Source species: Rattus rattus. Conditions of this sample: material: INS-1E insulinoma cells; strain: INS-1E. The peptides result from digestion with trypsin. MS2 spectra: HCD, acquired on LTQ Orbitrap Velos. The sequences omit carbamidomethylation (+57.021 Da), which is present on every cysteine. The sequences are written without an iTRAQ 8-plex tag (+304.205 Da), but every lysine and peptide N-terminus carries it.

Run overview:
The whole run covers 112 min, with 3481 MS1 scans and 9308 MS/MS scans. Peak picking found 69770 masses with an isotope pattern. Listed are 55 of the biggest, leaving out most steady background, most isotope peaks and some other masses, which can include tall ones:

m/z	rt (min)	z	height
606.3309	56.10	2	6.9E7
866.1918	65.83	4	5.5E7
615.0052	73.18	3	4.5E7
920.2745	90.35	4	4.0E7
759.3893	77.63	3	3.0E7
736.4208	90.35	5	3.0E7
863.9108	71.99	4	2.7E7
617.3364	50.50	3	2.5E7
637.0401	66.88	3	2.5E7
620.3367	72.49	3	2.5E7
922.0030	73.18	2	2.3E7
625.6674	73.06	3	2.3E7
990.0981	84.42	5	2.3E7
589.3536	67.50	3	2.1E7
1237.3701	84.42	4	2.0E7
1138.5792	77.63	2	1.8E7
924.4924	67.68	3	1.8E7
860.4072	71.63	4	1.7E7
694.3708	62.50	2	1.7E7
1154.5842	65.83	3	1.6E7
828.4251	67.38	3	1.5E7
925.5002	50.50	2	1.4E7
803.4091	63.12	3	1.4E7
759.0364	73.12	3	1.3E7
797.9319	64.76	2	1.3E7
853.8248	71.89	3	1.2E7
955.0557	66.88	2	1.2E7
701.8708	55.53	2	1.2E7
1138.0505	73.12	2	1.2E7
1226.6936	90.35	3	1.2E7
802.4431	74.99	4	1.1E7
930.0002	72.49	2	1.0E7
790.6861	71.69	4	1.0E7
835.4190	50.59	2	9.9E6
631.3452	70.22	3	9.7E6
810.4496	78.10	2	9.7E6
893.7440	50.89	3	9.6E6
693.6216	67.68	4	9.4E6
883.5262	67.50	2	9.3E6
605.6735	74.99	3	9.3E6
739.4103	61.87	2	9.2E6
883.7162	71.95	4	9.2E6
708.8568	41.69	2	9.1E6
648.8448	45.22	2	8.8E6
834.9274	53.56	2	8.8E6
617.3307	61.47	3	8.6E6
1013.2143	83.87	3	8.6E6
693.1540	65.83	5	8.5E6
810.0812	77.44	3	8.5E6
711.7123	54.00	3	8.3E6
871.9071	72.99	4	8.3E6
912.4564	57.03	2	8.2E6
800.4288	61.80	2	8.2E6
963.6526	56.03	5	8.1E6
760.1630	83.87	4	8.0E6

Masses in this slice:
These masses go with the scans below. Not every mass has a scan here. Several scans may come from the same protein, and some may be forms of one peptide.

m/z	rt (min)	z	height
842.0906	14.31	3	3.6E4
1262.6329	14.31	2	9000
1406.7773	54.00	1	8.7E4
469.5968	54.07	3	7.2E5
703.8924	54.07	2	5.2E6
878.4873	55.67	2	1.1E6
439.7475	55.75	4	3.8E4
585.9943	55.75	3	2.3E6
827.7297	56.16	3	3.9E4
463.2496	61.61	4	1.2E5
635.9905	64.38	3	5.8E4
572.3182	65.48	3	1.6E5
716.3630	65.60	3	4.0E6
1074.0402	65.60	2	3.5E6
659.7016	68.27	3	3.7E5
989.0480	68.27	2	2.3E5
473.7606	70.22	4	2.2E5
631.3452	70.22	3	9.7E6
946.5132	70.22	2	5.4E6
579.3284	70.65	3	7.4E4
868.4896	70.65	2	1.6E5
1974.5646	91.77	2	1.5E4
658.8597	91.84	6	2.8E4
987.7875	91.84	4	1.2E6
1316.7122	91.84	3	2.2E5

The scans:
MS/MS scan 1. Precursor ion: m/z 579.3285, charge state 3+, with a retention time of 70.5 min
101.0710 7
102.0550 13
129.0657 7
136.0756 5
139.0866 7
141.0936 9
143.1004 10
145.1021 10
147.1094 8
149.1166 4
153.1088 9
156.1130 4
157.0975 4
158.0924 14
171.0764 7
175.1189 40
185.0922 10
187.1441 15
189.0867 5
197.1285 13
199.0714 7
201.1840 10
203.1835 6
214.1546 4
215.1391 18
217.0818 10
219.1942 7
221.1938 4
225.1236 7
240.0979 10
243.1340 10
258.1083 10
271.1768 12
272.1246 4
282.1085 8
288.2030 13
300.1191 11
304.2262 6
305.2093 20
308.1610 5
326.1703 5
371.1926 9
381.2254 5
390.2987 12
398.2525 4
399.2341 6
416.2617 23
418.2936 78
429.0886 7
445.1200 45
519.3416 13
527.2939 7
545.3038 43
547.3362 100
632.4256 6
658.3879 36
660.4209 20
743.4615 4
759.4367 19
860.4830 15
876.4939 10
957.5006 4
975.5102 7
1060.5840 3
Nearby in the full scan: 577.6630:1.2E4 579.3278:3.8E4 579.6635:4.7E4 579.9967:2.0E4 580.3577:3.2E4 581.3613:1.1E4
Best candidate: IELTDTTLEQIR (near certain, 99%)
Source protein: Transmembrane protein 132A (Tmem132a, Q80WF4, Rattus norvegicus)
Assignments:
m/z 101.0710: imm Q
m/z 102.0550: imm E
m/z 158.0924: y1-NH3+
m/z 175.1189: y1+
m/z 187.1441: int(LT-CO)
m/z 189.0867: int(TD-CO)
m/z 197.1285: int(LT-H2O)
m/z 199.0714: int(TD-H2O)
m/z 215.1391: int(LT)
m/z 217.0818: int(TD)
m/z 225.1236: int(EL-H2O)
m/z 240.0979: int(EQ-H2O)
m/z 243.1340: int(EL)
m/z 258.1083: int(EQ)
m/z 271.1768: y2-NH3+
m/z 288.2030: y2+
m/z 305.2093: tag ion
m/z 371.1926: int(LEQ)
m/z 390.2987: a1+
m/z 398.2525: y3-H2O+
m/z 399.2341: y3-NH3+
m/z 416.2617: y3+
m/z 418.2936: b1+
m/z 519.3416: a2+
m/z 527.2939: y4-H2O+
m/z 545.3038: y4+
m/z 547.3362: b2+
m/z 632.4256: a3+
m/z 658.3879: y5+
m/z 660.4209: b3+
m/z 743.4615: b4-H2O+
m/z 759.4367: y6+
m/z 860.4830: y7+
m/z 876.4939: b5+
m/z 957.5006: y8-H2O+
m/z 975.5102: y8+
m/z 1060.5840: b7-H2O+

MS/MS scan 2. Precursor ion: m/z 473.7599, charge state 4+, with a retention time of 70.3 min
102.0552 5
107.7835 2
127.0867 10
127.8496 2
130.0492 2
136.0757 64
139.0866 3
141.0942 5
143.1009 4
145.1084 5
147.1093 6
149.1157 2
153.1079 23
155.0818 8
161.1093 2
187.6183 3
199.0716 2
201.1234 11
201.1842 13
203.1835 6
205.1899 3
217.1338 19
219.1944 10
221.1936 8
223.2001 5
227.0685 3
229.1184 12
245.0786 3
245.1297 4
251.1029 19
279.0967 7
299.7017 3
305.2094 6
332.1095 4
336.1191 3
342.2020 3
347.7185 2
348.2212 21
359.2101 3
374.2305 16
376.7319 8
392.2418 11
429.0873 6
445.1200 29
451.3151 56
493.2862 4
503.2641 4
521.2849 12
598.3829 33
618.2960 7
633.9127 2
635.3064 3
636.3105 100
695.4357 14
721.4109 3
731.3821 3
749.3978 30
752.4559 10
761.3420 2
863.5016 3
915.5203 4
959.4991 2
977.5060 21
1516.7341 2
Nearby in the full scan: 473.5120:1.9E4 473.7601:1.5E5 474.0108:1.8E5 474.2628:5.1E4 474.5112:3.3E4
Best candidate: SEDILDYGPFK (near certain, 99%)
Source protein: Dolichyl-diphosphooligosaccharide--protein glycosyltransferase subunit 1 (Rpn1, P07153, Rattus norvegicus)
Assignments:
m/z 102.0552: imm E
m/z 127.0867: int(GP-CO)
m/z 136.0757: imm Y
m/z 155.0818: int(GP)
m/z 201.1234: int(DI-CO)
m/z 217.1338: int(PF-CO)
m/z 227.0685: int(ED-H2O)
m/z 229.1184: int(DI)
m/z 245.0786: int(ED)
m/z 245.1297: int(PF)
m/z 251.1029: int(DY-CO)
m/z 279.0967: int(DY)
m/z 305.2094: tag ion
m/z 336.1191: int(DYG)
m/z 342.2020: int(DIL)
m/z 348.2212: y3++
m/z 376.7319: y4++
m/z 392.2418: b1+
m/z 451.3151: y1+
m/z 493.2862: a2+
m/z 521.2849: b2+
m/z 598.3829: y2+
m/z 618.2960: b3-H2O+
m/z 636.3105: b3+
m/z 695.4357: y3+
m/z 731.3821: b4-H2O+
m/z 749.3978: b4+
m/z 752.4559: y4+
m/z 915.5203: y5+
m/z 959.4991: b6-H2O+
m/z 977.5060: b6+

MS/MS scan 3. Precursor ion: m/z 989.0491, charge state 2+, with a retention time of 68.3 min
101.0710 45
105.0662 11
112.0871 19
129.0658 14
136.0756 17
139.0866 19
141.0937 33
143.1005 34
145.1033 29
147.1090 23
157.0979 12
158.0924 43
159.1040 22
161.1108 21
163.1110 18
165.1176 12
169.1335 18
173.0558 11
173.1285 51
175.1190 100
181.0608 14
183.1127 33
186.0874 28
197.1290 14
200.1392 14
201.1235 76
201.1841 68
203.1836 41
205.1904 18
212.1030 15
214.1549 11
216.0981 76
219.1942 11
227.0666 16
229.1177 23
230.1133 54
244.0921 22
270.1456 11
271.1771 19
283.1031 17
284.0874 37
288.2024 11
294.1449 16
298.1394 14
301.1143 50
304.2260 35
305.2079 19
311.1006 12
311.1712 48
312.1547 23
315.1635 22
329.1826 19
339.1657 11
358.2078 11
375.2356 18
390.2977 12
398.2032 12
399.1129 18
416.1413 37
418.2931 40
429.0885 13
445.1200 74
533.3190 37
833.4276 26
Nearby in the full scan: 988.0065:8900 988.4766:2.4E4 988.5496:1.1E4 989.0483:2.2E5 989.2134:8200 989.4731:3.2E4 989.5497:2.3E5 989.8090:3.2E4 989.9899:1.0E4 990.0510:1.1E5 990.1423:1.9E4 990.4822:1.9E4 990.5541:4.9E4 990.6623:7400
Best candidate: IDGQDISQVTQISLR (very likely, 90%)
Source protein: ATP-binding cassette sub-family B member 6 (Abcb6, O70595, Rattus norvegicus)
Assignments:
m/z 101.0710: imm Q
m/z 112.0871: imm R-NH3
m/z 158.0924: y1-NH3+
m/z 175.1190: y1+
m/z 271.1771: y2-NH3+
m/z 288.2024: y2+
m/z 305.2079: tag ion
m/z 358.2078: y3-NH3+
m/z 375.2356: y3+
m/z 390.2977: a1+
m/z 418.2931: b1+
m/z 533.3190: b2+
m/z 833.4276: b5+

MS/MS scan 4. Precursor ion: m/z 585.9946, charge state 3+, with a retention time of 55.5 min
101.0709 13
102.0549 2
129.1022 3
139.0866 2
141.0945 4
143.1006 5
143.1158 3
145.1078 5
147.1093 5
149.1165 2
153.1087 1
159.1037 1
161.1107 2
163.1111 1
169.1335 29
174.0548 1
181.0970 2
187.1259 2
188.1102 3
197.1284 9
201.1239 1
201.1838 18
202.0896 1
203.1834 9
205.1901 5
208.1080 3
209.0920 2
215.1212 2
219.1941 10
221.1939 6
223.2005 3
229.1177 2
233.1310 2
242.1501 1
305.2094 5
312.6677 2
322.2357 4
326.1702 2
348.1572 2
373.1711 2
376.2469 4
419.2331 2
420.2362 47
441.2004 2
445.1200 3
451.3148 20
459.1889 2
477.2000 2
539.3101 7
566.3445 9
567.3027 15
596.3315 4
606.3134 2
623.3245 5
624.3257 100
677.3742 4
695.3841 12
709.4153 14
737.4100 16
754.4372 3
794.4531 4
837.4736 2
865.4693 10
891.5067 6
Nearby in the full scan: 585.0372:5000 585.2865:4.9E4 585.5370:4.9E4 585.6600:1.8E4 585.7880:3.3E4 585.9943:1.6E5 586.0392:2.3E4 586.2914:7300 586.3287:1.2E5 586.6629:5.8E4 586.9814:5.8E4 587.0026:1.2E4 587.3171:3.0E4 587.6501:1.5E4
Best candidate: DFGIQPVEDK (near certain, 99%)
Source protein: Ataxin 7-like 3B (Atxn7l3b, A0ABK0L834, Rattus norvegicus)
Assignments:
m/z 101.0709: imm Q
m/z 102.0549: imm E
m/z 169.1335: int(PV-CO)
m/z 197.1284: int(PV)
m/z 201.1239: int(VE-CO)
m/z 229.1177: int(VE)
m/z 242.1501: int(IQ)
m/z 305.2094: tag ion
m/z 326.1702: int(PVE)
m/z 420.2362: b1+
m/z 441.2004: int(PVED)
m/z 451.3148: y1+
m/z 539.3101: a2+
m/z 566.3445: y2+
m/z 567.3027: b2+
m/z 596.3315: a3+
m/z 606.3134: b3-H2O+
m/z 624.3257: b3+
m/z 677.3742: y3-H2O+
m/z 695.3841: y3+
m/z 709.4153: a4+
m/z 737.4100: b4+
m/z 794.4531: y4+
m/z 837.4736: a5+
m/z 865.4693: b5+
m/z 891.5067: y5+

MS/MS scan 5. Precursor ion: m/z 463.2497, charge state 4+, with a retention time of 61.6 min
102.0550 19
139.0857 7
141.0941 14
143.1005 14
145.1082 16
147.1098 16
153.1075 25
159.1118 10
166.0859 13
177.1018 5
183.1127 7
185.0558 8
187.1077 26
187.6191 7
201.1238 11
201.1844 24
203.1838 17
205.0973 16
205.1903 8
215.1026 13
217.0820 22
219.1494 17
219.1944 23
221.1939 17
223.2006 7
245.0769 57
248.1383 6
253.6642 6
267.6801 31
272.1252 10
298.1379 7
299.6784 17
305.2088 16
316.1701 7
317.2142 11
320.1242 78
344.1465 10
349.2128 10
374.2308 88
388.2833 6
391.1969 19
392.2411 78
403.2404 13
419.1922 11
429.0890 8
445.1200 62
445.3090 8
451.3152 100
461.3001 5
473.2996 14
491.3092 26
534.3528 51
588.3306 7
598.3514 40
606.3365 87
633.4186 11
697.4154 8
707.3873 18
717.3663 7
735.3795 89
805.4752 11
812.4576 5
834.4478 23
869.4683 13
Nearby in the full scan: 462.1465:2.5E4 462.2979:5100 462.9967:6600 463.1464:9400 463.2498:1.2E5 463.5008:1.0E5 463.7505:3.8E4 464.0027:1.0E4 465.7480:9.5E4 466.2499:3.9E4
Best candidate: SVDEVFGDVM[+15.9949]K (near certain, 99%)
Source protein: UMP-CMP kinase (Cmpk1, Q4KM73, Rattus norvegicus)
Assignments:
m/z 102.0550: imm E
m/z 267.6801: y2-CH4SO++
m/z 272.1252: int(GDV)
m/z 299.6784: y2++
m/z 305.2088: tag ion
m/z 317.2142: y3-CH4SO++
m/z 320.1242: int(FGD)
m/z 344.1465: int(VDE)
m/z 349.2128: y3++
m/z 392.2411: b1+
m/z 419.1922: int(VFGD)
m/z 451.3152: y1+
m/z 473.2996: b2-H2O+
m/z 491.3092: b2+
m/z 534.3528: y2-CH4SO+
m/z 588.3306: b3-H2O+
m/z 598.3514: y2+
m/z 606.3365: b3+
m/z 633.4186: y3-CH4SO+
m/z 697.4154: y3+
m/z 707.3873: a4+
m/z 717.3663: b4-H2O+
m/z 735.3795: b4+
m/z 805.4752: y5-CH4SO+
m/z 834.4478: b5+
m/z 869.4683: y5+

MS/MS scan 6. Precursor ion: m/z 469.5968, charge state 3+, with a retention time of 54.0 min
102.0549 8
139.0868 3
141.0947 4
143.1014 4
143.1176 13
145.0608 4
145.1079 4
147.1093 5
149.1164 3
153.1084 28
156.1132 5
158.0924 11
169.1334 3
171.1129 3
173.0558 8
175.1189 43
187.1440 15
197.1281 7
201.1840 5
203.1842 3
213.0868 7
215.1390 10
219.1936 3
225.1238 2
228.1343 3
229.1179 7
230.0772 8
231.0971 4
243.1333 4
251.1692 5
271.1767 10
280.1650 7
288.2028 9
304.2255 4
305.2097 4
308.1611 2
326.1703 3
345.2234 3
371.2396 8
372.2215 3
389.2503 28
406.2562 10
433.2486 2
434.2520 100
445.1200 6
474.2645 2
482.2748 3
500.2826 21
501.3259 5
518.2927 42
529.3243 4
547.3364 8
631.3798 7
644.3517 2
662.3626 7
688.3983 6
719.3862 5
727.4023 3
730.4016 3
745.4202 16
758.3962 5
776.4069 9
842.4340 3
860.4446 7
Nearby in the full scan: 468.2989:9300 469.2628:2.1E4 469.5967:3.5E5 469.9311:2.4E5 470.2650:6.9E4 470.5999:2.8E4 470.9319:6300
Best candidate: EIDGGLETIR (near certain, 99%)
Source protein: Electron transfer flavoprotein subunit beta (Etfb, Q68FU3, Rattus norvegicus)
Assignments:
m/z 102.0549: imm E
m/z 143.1176: int(GL-CO)
m/z 145.0608: int(DG-CO)
m/z 158.0924: y1-NH3+
m/z 171.1129: int(GL)
m/z 173.0558: int(DG)
m/z 175.1189: y1+
m/z 187.1440: int(TI-CO)
m/z 197.1281: int(TI-H2O)
m/z 213.0868: int(ET-H2O)
m/z 215.1390: int(TI)
m/z 225.1238: int(LE-H2O)
m/z 228.1343: int(GGL)
m/z 229.1179: int(ID)
m/z 230.0772: int(DGG)
m/z 231.0971: int(ET)
m/z 243.1333: int(LE)
m/z 271.1767: y2-NH3+
m/z 288.2028: y2+
m/z 305.2097: tag ion
m/z 371.2396: y3-H2O+
m/z 372.2215: y3-NH3+
m/z 389.2503: y3+
m/z 406.2562: a1+
m/z 434.2520: b1+
m/z 500.2826: y4-H2O+
m/z 518.2927: y4+
m/z 529.3243: b2-H2O+
m/z 547.3364: b2+
m/z 631.3798: y5+
m/z 644.3517: b3-H2O+
m/z 662.3626: b3+
m/z 688.3983: y6+
m/z 719.3862: b4+
m/z 727.4023: y7-H2O+
m/z 745.4202: y7+
m/z 758.3962: b5-H2O+
m/z 776.4069: b5+
m/z 842.4340: y8-H2O+
m/z 860.4446: y8+

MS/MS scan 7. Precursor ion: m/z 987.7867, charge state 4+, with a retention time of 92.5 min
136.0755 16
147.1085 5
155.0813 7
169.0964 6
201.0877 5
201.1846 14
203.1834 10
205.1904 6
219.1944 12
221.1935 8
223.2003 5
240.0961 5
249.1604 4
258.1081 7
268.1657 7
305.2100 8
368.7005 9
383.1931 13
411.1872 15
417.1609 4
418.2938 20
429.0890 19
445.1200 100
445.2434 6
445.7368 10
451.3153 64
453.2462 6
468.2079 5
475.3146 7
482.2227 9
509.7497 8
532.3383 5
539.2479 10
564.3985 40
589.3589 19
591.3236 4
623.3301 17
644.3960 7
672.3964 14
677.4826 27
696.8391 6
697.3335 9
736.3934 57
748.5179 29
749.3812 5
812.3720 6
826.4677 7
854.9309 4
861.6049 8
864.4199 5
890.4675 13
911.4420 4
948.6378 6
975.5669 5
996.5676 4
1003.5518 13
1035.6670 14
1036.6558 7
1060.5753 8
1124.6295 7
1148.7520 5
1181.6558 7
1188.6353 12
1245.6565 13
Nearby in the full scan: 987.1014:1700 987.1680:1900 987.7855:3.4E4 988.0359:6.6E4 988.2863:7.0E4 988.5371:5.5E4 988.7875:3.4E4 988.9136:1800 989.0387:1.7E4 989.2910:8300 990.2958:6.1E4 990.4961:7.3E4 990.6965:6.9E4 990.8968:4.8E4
Best candidate: LGGGM[+15.9949]PGLGQGPPTDAPAVDTAEQVYISSLALLK (near certain, 99%)
Source protein: Proteasome (Prosome, macropain) 26S subunit, non-ATPase, 14 (Psmd14, A0A0G2JZJ1, Rattus norvegicus)
Assignments:
m/z 136.0755: imm Y
m/z 155.0813: int(PG)
m/z 169.0964: int(AP)
m/z 201.0877: int(AE)
m/z 240.0961: int(EQ-H2O)
m/z 258.1081: int(EQ)
m/z 268.1657: int(PGL)
m/z 305.2100: tag ion
m/z 383.1931: int(PAVD)
m/z 411.1872: int(PPTD)
m/z 417.1609: int(DTAE)
m/z 418.2938: b1+
m/z 451.3153: y1+
m/z 453.2462: int(PGLGQ)
m/z 475.3146: b2+
m/z 482.2227: int(PPTDA)
m/z 532.3383: b3+
m/z 564.3985: y2+
m/z 589.3589: b4+
m/z 672.3964: b5-CH4SO+
m/z 677.4826: y3+
m/z 736.3934: b5+
m/z 748.5179: y4+
m/z 826.4677: b7-CH4SO+
m/z 861.6049: y5+
m/z 890.4675: b7+
m/z 948.6378: y6+
m/z 975.5669: a8+
m/z 996.5676: b9-CH4SO+
m/z 1003.5518: b8+
m/z 1035.6670: y7+
m/z 1036.6558: y7+ isotope
m/z 1060.5753: b9+
m/z 1124.6295: b10-CH4SO+
m/z 1148.7520: y8+
m/z 1181.6558: b11-CH4SO+
m/z 1188.6353: b10+
m/z 1245.6565: b11+

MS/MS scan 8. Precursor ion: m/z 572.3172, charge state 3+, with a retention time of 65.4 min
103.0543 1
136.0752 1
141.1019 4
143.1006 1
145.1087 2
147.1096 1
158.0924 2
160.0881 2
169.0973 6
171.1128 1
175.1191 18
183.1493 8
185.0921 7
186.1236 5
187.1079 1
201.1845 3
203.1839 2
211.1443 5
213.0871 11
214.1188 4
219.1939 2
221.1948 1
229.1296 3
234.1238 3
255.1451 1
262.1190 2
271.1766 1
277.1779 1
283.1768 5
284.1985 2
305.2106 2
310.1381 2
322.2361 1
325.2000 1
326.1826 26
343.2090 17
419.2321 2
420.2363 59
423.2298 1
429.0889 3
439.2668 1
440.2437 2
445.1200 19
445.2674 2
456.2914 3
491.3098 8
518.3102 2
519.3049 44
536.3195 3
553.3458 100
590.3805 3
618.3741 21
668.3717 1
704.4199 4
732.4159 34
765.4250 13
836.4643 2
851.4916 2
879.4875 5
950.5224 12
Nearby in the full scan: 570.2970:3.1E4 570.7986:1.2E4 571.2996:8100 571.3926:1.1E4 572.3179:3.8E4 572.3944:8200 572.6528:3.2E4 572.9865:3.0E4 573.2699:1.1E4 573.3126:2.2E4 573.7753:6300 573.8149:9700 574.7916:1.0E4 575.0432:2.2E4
Best candidate: DVVNFAPDPLPAR (near certain, 99%)
Source protein: Cytosolic endo-beta-N-acetylglucosaminidase (Engase, A6HL61, Rattus norvegicus)
Assignments:
m/z 141.1019: int(AP-CO)
m/z 158.0924: y1-NH3+
m/z 169.0973: int(AP)
m/z 175.1191: y1+
m/z 183.1493: int(PL-CO)
m/z 185.0921: int(PD-CO)
m/z 186.1236: int(VN-CO)
m/z 211.1443: int(PL)
m/z 213.0871: int(PD)
m/z 214.1188: int(VN)
m/z 229.1296: y2-NH3+
m/z 234.1238: int(NF-CO)
m/z 262.1190: int(NF)
m/z 277.1779: y5++
m/z 305.2106: tag ion
m/z 310.1381: int(PDP)
m/z 325.2000: y3-H2O+
m/z 326.1826: y3-NH3+
m/z 343.2090: y3+
m/z 420.2363: b1+
m/z 423.2298: int(PDPL)
m/z 439.2668: y4-NH3+
m/z 456.2914: y4+
m/z 491.3098: a2+
m/z 519.3049: b2+
m/z 536.3195: y5-NH3+
m/z 553.3458: y5+
m/z 590.3805: a3+
m/z 618.3741: b3+
m/z 668.3717: y6+
m/z 704.4199: a4+
m/z 732.4159: b4+
m/z 765.4250: y7+
m/z 836.4643: y8+
m/z 851.4916: a5+
m/z 879.4875: b5+
m/z 950.5224: b6+

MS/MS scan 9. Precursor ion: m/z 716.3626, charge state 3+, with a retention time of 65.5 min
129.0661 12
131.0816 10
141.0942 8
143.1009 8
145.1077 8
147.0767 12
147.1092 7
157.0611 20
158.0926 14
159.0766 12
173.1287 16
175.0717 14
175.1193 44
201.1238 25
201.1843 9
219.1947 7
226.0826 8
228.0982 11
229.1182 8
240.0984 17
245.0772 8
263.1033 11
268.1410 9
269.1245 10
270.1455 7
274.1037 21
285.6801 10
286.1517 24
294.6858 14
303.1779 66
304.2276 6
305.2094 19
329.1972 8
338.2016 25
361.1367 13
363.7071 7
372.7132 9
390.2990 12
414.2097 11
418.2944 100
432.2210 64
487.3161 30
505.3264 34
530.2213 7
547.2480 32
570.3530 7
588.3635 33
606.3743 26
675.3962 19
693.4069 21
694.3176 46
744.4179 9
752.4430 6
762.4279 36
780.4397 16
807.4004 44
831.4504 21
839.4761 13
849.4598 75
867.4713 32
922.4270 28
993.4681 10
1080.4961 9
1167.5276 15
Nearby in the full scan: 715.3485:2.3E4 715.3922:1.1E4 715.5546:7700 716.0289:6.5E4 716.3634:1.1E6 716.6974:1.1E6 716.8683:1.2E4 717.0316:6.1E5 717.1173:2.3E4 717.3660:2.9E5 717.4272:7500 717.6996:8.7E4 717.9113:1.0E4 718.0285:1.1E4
Best candidate: LSTSSSISSADLFDEQR (near certain, 99%)
Source protein: ADP-ribosylation factor GTPase-activating protein 3 (Arfgap3, Q4KLN7, Rattus norvegicus)
Assignments:
m/z 131.0816: int(SA-CO)
m/z 147.0767: int(SS-CO)
m/z 157.0611: int(SS-H2O)
m/z 158.0926: y1-NH3+
m/z 159.0766: int(SA)
m/z 173.1287: int(SI-CO)
m/z 175.0717: int(SS)
m/z 175.1193: y1+
m/z 201.1238: int(SI)
m/z 229.1182: int(DL)
m/z 245.0772: int(DE)
m/z 263.1033: int(FD)
m/z 274.1037: int(SAD)
m/z 286.1517: y2-NH3+
m/z 303.1779: y2+
m/z 305.2094: tag ion
m/z 361.1367: int(SSAD)
m/z 390.2990: a1+
m/z 414.2097: y3-H2O+
m/z 418.2944: b1+
m/z 432.2210: y3+
m/z 487.3161: b2-H2O+
m/z 505.3264: b2+
m/z 530.2213: y4-NH3+
m/z 547.2480: y4+
m/z 588.3635: b3-H2O+
m/z 606.3743: b3+
m/z 675.3962: b4-H2O+
m/z 693.4069: b4+
m/z 694.3176: y5+
m/z 752.4430: a5+
m/z 762.4279: b5-H2O+
m/z 780.4397: b5+
m/z 807.4004: y6+
m/z 839.4761: a6+
m/z 849.4598: b6-H2O+
m/z 867.4713: b6+
m/z 922.4270: y7+
m/z 993.4681: y8+
m/z 1080.4961: y9+
m/z 1167.5276: y10+

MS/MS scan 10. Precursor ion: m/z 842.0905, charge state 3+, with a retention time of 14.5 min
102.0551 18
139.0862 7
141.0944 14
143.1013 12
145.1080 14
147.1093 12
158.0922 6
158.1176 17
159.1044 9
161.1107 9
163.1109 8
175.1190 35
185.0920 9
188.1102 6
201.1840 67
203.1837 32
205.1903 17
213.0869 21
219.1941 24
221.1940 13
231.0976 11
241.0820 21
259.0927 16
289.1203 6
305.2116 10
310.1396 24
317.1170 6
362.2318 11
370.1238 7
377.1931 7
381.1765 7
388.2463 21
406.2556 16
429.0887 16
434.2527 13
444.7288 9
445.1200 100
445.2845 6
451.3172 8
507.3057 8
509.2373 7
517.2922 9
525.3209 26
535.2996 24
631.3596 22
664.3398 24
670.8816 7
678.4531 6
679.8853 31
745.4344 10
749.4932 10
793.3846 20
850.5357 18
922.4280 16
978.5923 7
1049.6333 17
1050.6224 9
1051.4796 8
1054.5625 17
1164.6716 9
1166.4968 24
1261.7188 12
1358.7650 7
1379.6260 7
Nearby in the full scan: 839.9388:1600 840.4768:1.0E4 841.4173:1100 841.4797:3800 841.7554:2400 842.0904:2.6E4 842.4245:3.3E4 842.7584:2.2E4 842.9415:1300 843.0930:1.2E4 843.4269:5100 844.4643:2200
Best candidate: TEEEEEDPPDAQTAAKR (near certain, 99%)
Source protein: Regulator of G-protein signaling 10 (Rgs10, P49806, Rattus norvegicus)
Assignments:
m/z 102.0551: imm E
m/z 158.0922: y1-NH3+
m/z 175.1190: y1+
m/z 305.2116: tag ion
m/z 310.1396: int(DPP)
m/z 381.1765: int(PPDA)
m/z 406.2556: b1+
m/z 507.3057: a2+
m/z 509.2373: int(PPDAQ)
m/z 517.2922: b2-H2O+
m/z 525.3209: y7++
m/z 535.2996: b2+
m/z 631.3596: y9++
m/z 664.3398: b3+
m/z 670.8816: y10-H2O++
m/z 678.4531: y3+
m/z 679.8853: y10++
m/z 749.4932: y4+
m/z 793.3846: b4+
m/z 850.5357: y5+
m/z 922.4280: b5+
m/z 978.5923: y6+
m/z 1049.6333: y7+
m/z 1050.6224: y7+ isotope
m/z 1051.4796: b6+
m/z 1164.6716: y8+
m/z 1166.4968: b7+
m/z 1261.7188: y9+
m/z 1358.7650: y10+

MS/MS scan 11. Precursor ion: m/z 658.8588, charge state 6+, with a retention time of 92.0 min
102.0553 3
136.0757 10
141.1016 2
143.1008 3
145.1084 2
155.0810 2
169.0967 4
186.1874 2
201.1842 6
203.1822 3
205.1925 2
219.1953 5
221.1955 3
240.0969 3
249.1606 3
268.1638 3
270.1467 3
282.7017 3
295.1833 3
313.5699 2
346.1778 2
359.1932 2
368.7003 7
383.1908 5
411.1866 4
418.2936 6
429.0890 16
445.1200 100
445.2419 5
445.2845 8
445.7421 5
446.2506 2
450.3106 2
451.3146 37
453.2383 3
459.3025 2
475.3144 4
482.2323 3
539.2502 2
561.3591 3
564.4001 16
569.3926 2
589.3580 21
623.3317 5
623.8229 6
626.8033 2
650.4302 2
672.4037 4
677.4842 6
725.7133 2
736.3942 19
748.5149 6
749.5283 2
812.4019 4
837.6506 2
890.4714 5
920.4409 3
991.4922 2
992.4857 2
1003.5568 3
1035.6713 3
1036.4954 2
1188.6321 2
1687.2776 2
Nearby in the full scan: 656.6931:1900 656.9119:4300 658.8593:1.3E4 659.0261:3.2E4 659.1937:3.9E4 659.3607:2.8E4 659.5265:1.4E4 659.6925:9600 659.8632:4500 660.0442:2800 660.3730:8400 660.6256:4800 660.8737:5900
Same neutral mass as scan 7, in a different charge state and at about the same time. The peaks in common include that scan's b7+, b8+, b10+, y1+, y2+, y3+, y4+ and y7+.
Best candidate: LGGGM[+15.9949]PGLGQGPPTDAPAVDTAEQVYISSLALLK (very likely, 90%)
Source protein: Proteasome (Prosome, macropain) 26S subunit, non-ATPase, 14 (Psmd14, A0A0G2JZJ1, Rattus norvegicus)
Assignments:
m/z 102.0553: imm E
m/z 136.0757: imm Y
m/z 268.1638: int(PGL)
m/z 282.7017: y2++
m/z 359.1932: int(SSLA)
m/z 383.1908: int(PAVD)
m/z 411.1866: int(PPTD)
m/z 418.2936: b1+
m/z 451.3146: y1+
m/z 453.2383: int(PGLGQ)
m/z 475.3144: b2+
m/z 561.3591: a4+
m/z 564.4001: y2+
m/z 589.3580: b4+
m/z 672.4037: b5-CH4SO+
m/z 677.4842: y3+
m/z 736.3942: b5+
m/z 748.5149: y4+
m/z 749.5283: y4+ isotope
m/z 890.4714: b7+
m/z 1003.5568: b8+
m/z 1035.6713: y7+
m/z 1188.6321: b10+

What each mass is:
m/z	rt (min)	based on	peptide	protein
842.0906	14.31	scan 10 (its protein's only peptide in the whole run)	TEEEEEDPPDAQTAAKR	Rgs10 (rests on one peptide)
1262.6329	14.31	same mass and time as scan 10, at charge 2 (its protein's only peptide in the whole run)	TEEEEEDPPDAQTAAKR	Rgs10 (rests on one peptide)
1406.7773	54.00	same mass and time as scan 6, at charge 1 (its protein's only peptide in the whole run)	EIDGGLETIR	Etfb (rests on one peptide)
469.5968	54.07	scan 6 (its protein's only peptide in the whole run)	EIDGGLETIR	Etfb (rests on one peptide)
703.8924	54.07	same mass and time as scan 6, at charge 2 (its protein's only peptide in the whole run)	EIDGGLETIR	Etfb (rests on one peptide)
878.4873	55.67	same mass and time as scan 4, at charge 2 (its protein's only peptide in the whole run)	DFGIQPVEDK	Atxn7l3b (rests on one peptide)
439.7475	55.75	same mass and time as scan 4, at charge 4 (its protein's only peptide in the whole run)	DFGIQPVEDK	Atxn7l3b (rests on one peptide)
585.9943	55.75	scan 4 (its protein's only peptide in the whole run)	DFGIQPVEDK	Atxn7l3b (rests on one peptide)
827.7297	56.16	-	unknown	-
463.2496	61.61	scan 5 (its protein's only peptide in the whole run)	SVDEVFGDVM[+15.9949]K	Cmpk1 (rests on one peptide)
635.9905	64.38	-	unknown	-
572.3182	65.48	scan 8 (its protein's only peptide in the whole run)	DVVNFAPDPLPAR	Engase (rests on one peptide)
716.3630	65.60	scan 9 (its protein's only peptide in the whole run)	LSTSSSISSADLFDEQR	Arfgap3 (rests on one peptide)
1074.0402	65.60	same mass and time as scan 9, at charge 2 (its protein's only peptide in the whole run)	LSTSSSISSADLFDEQR	Arfgap3 (rests on one peptide)
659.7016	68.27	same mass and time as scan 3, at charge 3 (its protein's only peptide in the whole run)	IDGQDISQVTQISLR	Abcb6 (rests on one peptide)
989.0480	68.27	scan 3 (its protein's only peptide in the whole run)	IDGQDISQVTQISLR	Abcb6 (rests on one peptide)
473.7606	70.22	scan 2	SEDILDYGPFK	Rpn1
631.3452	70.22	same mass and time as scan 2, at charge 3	SEDILDYGPFK	Rpn1
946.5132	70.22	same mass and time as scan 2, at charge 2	SEDILDYGPFK	Rpn1
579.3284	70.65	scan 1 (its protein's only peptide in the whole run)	IELTDTTLEQIR	Tmem132a (rests on one peptide)
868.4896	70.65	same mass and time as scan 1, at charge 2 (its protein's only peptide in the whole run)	IELTDTTLEQIR	Tmem132a (rests on one peptide)
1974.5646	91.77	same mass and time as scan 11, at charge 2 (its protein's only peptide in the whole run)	LGGGM[+15.9949]PGLGQGPPTDAPAVDTAEQVYISSLALLK	Psmd14 (rests on one peptide)
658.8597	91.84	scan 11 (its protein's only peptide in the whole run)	LGGGM[+15.9949]PGLGQGPPTDAPAVDTAEQVYISSLALLK	Psmd14 (rests on one peptide)
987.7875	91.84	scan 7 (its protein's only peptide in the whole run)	LGGGM[+15.9949]PGLGQGPPTDAPAVDTAEQVYISSLALLK	Psmd14 (rests on one peptide)
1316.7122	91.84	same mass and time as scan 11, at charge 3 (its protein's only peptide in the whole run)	LGGGM[+15.9949]PGLGQGPPTDAPAVDTAEQVYISSLALLK	Psmd14 (rests on one peptide)